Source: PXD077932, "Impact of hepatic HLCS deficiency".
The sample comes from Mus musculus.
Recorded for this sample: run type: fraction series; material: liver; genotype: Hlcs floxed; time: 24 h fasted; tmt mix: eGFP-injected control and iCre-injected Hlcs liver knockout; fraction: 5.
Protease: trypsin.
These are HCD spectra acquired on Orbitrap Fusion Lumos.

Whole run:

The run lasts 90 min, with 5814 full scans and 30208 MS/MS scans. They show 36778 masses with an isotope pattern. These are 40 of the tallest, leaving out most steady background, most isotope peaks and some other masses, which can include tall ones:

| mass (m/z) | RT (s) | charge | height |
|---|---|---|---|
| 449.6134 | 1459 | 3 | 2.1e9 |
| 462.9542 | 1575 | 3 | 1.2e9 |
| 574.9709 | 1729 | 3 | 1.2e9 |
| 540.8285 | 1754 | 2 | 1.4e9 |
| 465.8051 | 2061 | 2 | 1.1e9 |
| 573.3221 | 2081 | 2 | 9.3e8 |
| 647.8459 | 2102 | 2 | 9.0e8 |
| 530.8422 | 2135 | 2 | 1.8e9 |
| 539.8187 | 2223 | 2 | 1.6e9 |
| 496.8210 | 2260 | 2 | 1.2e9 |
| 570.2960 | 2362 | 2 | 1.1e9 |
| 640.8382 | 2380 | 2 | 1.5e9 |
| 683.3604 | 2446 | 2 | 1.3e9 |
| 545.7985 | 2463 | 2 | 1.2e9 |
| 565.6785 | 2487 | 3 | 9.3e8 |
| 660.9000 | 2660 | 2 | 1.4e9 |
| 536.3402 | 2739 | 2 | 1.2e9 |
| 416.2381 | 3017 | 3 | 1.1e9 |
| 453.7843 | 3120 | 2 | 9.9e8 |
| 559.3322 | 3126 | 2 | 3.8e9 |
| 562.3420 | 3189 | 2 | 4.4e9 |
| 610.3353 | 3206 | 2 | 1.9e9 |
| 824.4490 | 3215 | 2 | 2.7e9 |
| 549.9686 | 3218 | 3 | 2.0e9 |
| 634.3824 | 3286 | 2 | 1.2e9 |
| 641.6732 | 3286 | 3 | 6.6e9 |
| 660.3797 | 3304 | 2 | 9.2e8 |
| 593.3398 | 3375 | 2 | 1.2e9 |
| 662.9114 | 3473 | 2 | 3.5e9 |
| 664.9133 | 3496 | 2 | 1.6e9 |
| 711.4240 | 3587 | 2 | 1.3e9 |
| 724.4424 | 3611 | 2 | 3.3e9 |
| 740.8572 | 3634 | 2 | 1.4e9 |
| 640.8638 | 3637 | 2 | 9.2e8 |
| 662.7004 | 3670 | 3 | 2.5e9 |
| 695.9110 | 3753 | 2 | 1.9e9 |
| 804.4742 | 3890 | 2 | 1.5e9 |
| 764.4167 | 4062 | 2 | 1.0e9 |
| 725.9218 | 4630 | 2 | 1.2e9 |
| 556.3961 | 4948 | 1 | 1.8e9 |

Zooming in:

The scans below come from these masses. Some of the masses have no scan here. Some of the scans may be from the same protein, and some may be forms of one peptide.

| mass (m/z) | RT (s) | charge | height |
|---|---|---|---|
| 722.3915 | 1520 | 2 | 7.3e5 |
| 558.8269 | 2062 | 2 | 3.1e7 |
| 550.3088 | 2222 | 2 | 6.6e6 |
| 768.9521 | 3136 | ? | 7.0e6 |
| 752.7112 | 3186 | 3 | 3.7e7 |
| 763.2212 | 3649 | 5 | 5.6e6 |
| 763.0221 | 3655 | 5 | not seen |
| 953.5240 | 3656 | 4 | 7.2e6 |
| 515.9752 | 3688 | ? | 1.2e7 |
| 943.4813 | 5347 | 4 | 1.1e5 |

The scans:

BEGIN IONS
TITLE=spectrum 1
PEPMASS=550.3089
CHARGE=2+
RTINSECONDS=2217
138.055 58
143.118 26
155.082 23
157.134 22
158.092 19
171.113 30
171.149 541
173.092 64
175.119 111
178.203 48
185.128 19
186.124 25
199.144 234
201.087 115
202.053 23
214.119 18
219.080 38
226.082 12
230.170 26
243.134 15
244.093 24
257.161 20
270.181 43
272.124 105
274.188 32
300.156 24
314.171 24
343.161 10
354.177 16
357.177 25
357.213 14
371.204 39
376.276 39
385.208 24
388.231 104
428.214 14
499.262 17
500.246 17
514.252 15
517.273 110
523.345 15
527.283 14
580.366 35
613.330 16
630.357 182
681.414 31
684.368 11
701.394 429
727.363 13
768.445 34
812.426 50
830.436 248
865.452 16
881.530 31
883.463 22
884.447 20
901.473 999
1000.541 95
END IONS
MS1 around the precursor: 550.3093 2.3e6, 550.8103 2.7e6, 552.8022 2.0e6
Peptide: VVAEALENVR
ID confidence: very high, 99%
Alternative assignments: n/a
From: F-box only protein 22 (Fbxo22, Q78JE5)
What each peak is: y8 = 901.473, a2 = 171.149, y6 = 701.394, y7 = 830.436, b2 = 199.144, y5 = 630.357, int(AE) = 201.087, y1 = 175.119, y4 = 517.273, int(AEA) = 272.124, y3 = 388.231, y9 = 1000.541, int(AE-CO) = 173.092, y7-H2O = 812.426, b3 = 270.181, y3-NH3 = 371.204, y2 = 274.188, int(VA) = 171.113, int(VA-CO) = 143.118, int(LEN) = 357.177, int(NV-CO) = 186.124, int(EN) = 244.093, int(EAL) = 314.171, int(AEAL) = 385.208, int(VAE) = 300.156, y8-H2O = 883.463, int(AL-CO) = 157.134, y8-NH3 = 884.447, y2-NH3 = 257.161, y1-NH3 = 158.092, int(AL) = 185.128, int(NV) = 214.119, y4-H2O = 499.262, y4-NH3 = 500.246, y5-NH3 = 613.330, int(LE) = 243.134, int(ALEN) = 428.214, int(EN-H2O) = 226.082, y6-NH3 = 684.368, int(ENV) = 343.161

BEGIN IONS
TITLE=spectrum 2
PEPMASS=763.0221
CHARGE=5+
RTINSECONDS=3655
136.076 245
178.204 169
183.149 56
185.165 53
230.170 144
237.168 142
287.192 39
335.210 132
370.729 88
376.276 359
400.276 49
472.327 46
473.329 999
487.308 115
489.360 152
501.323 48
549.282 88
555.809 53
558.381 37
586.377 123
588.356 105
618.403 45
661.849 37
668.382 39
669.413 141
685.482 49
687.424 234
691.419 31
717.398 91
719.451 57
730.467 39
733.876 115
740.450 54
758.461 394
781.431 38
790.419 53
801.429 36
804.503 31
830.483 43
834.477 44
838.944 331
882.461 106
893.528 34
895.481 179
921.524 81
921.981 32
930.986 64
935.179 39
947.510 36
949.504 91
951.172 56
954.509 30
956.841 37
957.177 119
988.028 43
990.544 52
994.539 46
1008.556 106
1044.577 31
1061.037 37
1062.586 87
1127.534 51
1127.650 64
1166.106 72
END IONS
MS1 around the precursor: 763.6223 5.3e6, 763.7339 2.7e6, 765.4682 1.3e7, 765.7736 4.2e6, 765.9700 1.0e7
Peptide: [+229.1629]-GISVTAYSPLGSPDRPSAK[+229.1629]PEDPSLLEDPK[+229.1629]
ID confidence: very high, 99%
Alternative assignments: n/a
From: Aldose reductase-related protein 2 (Akr1b8, P45377)
What each peak is: y2 = 473.329, b6 = 758.461, y1 = 376.276, imm(Y) = 136.076, b5 = 687.424, b22 3+ = 895.481, tag ion = 230.170, y2 2+ = 237.168, b5-H2O = 669.413, b4 = 586.377, b24 3+ M+1 = 957.177, b3 = 487.308, b8 = 1008.556, y3 = 588.356, b17-NH3 2+ = 949.504, y4 = 717.398, b7 = 921.524, y8 = 1127.650, b6-H2O = 740.450, b8-H2O = 990.544, b2 = 400.276, b25 3+ = 994.539, y5 = 830.483, y22 3+ = 935.179, b1 = 287.192, a6 = 730.467, b24 3+ = 956.841, a4 = 558.381, a7 = 893.528

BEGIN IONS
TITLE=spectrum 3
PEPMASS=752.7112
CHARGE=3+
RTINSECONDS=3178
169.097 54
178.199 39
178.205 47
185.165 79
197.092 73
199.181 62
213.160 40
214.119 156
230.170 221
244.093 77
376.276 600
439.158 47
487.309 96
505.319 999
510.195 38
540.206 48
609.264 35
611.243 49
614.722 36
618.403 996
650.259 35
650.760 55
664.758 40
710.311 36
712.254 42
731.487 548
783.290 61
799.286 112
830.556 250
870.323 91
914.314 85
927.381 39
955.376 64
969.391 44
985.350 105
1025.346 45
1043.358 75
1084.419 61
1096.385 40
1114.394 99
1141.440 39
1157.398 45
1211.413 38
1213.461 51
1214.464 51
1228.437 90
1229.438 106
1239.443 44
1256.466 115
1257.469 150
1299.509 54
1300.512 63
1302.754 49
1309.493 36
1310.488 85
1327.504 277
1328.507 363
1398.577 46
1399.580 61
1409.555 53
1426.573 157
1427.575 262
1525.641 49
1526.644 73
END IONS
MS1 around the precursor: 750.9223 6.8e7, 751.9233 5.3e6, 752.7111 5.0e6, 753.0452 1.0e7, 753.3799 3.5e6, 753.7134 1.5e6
Peptide: VNEDSGDTHGEDAVVILEK[+229.1629]
ID confidence: very high, 99%
Alternative assignments: n/a
From: m7GpppX diphosphatase (Dcps, Q9DAR7)
What each peak is: y2 = 505.319, y3 = 618.403, y1 = 376.276, y4 = 731.487, b13 M+1 = 1328.507, b13 = 1327.504, b14 M+1 = 1427.575, y5 = 830.556, tag ion = 230.170, b14 = 1426.573, b2 = 214.119, b12 M+1 = 1257.469, b12 = 1256.466, y2-H2O = 487.309, b13-NH3 = 1310.488, int(VI-CO) = 185.165, int(NE) = 244.093, b15 M+1 = 1526.644, b2-NH3 = 197.092, b9 = 955.376, a13 M+1 = 1300.512, a14 M+1 = 1399.580, a13 = 1299.509, b14-NH3 = 1409.555, b15 = 1525.641, int(HGED) = 439.158, a14 = 1398.577, b12-NH3 = 1239.443, int(VI) = 213.160, a9 = 927.381, b11 = 1141.440, b13-H2O = 1309.493

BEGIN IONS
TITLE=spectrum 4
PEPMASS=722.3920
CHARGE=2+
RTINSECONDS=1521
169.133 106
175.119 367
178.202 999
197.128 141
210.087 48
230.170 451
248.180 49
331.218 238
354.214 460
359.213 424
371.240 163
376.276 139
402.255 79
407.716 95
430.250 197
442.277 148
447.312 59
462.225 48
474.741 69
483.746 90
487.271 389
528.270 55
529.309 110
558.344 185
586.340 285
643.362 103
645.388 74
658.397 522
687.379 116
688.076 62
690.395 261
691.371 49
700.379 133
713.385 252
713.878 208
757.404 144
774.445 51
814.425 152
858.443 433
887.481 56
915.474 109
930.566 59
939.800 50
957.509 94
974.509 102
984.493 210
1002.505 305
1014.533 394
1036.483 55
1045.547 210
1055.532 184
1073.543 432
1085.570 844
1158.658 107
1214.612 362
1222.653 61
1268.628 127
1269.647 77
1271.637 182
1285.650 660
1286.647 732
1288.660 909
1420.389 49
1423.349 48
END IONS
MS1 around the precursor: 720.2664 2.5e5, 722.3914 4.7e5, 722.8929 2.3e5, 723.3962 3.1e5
Peptide: [+229.1629]-EAGVGNGTSAPVR
ID confidence: very high, 99%
Alternative assignments: n/a
From: m7GpppX diphosphatase (Dcps, Q9DAR7)
What each peak is: y12 = 1085.570, y3-NH3 = 354.214, tag ion = 230.170, y9 = 858.443, b10 = 1073.543, b1 = 359.213, y11 = 1014.533, b3 = 487.271, y1 = 175.119, b9 = 1002.505, b4 = 586.340, prec-H2O 2+ = 713.385, a1 = 331.218, a10 = 1045.547, b9-H2O = 984.493, prec-NH3 2+ = 713.878, b2 = 430.250, a4 = 558.344, b10-H2O = 1055.532, y3 = 371.240, b7 = 814.425, y4 = 442.277, b6 = 757.404, int(PV) = 197.128, y7 = 687.379, y5 = 529.309, b8 = 915.474, int(PV-CO) = 169.133, b5 = 643.362, a9 = 974.509, y10 = 957.509, a2 = 402.255, a8 = 887.481

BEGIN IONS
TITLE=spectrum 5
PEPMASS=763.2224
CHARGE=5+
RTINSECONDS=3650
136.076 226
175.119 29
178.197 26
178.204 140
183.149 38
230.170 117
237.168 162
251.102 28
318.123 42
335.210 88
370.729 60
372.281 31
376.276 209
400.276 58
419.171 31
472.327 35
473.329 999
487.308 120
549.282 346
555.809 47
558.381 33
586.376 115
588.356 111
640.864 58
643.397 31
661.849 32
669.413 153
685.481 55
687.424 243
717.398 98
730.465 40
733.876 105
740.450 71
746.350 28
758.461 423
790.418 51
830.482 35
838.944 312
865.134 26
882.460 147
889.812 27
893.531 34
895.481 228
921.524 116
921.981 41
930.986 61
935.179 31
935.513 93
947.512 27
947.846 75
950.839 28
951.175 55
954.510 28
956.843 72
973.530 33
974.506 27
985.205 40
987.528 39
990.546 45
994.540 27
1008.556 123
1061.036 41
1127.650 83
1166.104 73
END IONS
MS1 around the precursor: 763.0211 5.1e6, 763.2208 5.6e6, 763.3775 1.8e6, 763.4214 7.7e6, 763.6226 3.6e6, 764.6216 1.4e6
Peptide: [+229.1629]-GISVTAYSPLGSPDRPSAK[+229.1629]PEDPSLLEDPK[+229.1629] as its M+1 isotope
ID confidence: very high, 99%
Alternative assignments: n/a
From: Aldose reductase-related protein 2 (Akr1b8, P45377)
What each peak is: y2 = 473.329, b6 = 758.461, b5 = 687.424, b22 3+ = 895.481, imm(Y) = 136.076, y1 = 376.276, y2 2+ = 237.168, b5-H2O = 669.413, b8 = 1008.556, b3 = 487.308, tag ion = 230.170, b7 = 921.524, b4 = 586.376, y3 = 588.356, y4 = 717.398, y22 3+ M+1 = 935.513, y8 = 1127.650, b24 3+ = 956.843, b6-H2O = 740.450, b2 = 400.276, b8-H2O = 990.546, a6 = 730.465, y5 = 830.482, a7 = 893.531, a4 = 558.381, a2 = 372.281, y22 3+ = 935.179, int(YS) = 251.102, b25 3+ = 994.540, y20 3+ = 865.134

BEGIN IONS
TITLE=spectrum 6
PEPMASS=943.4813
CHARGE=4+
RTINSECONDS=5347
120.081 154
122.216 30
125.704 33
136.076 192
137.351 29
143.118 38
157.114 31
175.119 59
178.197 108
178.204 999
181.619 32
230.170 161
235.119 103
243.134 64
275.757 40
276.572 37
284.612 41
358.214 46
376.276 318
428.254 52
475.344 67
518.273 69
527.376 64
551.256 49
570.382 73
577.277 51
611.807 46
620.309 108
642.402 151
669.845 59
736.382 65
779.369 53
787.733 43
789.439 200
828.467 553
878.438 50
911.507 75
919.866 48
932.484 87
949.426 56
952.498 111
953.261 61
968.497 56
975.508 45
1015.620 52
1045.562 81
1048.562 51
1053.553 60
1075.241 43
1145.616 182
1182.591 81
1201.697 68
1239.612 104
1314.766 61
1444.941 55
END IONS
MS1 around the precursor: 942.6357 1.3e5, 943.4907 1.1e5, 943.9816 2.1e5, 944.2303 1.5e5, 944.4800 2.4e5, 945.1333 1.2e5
Peptide: no reliable match

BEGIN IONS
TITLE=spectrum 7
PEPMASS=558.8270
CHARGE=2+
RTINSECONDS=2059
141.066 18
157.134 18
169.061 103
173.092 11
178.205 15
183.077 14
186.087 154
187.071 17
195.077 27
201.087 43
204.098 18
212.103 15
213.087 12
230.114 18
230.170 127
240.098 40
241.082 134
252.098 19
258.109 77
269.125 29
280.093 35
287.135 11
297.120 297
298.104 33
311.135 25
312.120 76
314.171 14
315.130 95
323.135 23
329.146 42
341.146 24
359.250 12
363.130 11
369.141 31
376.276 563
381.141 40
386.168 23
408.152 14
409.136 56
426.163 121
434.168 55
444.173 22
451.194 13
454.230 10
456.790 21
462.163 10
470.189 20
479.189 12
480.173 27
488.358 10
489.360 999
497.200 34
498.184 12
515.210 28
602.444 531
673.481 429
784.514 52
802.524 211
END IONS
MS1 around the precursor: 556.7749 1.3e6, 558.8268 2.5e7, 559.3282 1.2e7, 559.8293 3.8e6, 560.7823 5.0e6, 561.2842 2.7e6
Peptide: EGQEAILK[+229.1629]
ID confidence: very high, 99%
Alternative assignments: n/a
From: m7GpppX diphosphatase (Dcps, Q9DAR7)
What each peak is: y2 = 489.360, y1 = 376.276, y3 = 602.444, y4 = 673.481, b3-H2O = 297.120, y5 = 802.524, int(GQ) = 186.087, tag ion = 230.170, b4-H2O = 426.163, b2-H2O = 169.061, b3 = 315.130, int(QE) = 258.109, y5-H2O = 784.514, int(EA) = 201.087, int(QEA) = 329.146, int(QE-H2O) = 240.098, b5-H2O = 497.200, b3-NH3 = 298.104, b5 = 515.210, int(QEA-H2O) = 311.135, int(GQEA) = 386.168, b4 = 444.173, y6-H2O 2+ = 456.790, int(QE-CO) = 230.114, b2 = 187.071, int(EA-H2O) = 183.077, int(EAI) = 314.171, b5-NH3 = 498.184, y1-NH3 = 359.250, a3 = 287.135, int(EA-CO) = 173.092

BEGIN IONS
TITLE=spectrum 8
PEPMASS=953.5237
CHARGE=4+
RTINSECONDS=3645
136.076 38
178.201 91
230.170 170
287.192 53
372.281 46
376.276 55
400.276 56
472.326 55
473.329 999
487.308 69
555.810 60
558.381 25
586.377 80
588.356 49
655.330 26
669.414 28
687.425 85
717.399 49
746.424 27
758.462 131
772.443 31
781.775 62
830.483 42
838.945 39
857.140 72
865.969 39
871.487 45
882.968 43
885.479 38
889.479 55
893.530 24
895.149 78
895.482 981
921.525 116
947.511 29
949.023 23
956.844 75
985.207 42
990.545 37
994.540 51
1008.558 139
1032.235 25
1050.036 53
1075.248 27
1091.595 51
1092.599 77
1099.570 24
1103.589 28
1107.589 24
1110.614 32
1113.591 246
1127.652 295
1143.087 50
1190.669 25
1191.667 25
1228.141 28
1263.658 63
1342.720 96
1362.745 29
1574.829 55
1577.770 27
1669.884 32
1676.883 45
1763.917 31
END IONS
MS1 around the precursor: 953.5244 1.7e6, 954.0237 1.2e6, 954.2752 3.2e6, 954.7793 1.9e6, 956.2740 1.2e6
Same neutral mass as scan 2, in a different charge state and at about the same time. The peaks in common include scan 2's b24 3+, b25 3+, y1, y2, y3, y4, y5 and y8.
Peptide: [+229.1629]-GISVTAYSPLGSPDRPSAK[+229.1629]PEDPSLLEDPK[+229.1629]
ID confidence: very high, 99%
Alternative assignments: n/a
From: Aldose reductase-related protein 2 (Akr1b8, P45377)
What each peak is: y2 = 473.329, b22 3+ = 895.482, y8 = 1127.652, b28 3+ = 1113.591, tag ion = 230.170, b8 = 1008.558, b6 = 758.462, b7 = 921.525, b22 2+ = 1342.720, b5 = 687.425, b4 = 586.377, b24 3+ = 956.844, b21 3+ = 857.140, b3 = 487.308, b19 3+ = 781.775, b2 = 400.276, b14 = 1574.829, y1 = 376.276, b1 = 287.192, b25 3+ = 994.540, y4 = 717.399, y3 = 588.356, a2 = 372.281, y5 = 830.483, b15 2+ = 865.969, imm(Y) = 136.076, b8-H2O = 990.545, b28 2+ = 1669.884, b12 = 1362.745, b5-H2O = 669.414, b27 3+ = 1075.248, y16 3+ = 746.424, int(PSLLED) = 655.330, a4 = 558.381, b26 3+ = 1032.235, a7 = 893.530

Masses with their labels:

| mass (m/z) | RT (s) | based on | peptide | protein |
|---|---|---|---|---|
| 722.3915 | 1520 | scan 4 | [+229.1629]-EAGVGNGTSAPVR | Dcps |
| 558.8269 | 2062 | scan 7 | EGQEAILK[+229.1629] | Dcps |
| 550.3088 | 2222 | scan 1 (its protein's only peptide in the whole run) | VVAEALENVR | Fbxo22 (rests on one peptide) |
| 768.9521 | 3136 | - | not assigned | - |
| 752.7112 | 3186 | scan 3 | VNEDSGDTHGEDAVVILEK[+229.1629] | Dcps |
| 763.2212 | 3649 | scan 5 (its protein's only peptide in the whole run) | [+229.1629]-GISVTAYSPLGSPDRPSAK[+229.1629]PEDPSLLEDPK[+229.1629] as its M+1 isotope | Akr1b8 (rests on one peptide) |
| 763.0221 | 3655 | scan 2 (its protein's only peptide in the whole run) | [+229.1629]-GISVTAYSPLGSPDRPSAK[+229.1629]PEDPSLLEDPK[+229.1629] | Akr1b8 (rests on one peptide) |
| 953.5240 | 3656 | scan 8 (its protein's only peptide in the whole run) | [+229.1629]-GISVTAYSPLGSPDRPSAK[+229.1629]PEDPSLLEDPK[+229.1629] | Akr1b8 (rests on one peptide) |
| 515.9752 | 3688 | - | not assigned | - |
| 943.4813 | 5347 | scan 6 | not assigned | - |

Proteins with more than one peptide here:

- Scans 3, 4 and 7: 3 peptides of m7GpppX diphosphatase (Dcps, Q9DAR7). These scans cover residues 28-40, 67-85 and 246-253 of its 338 residues.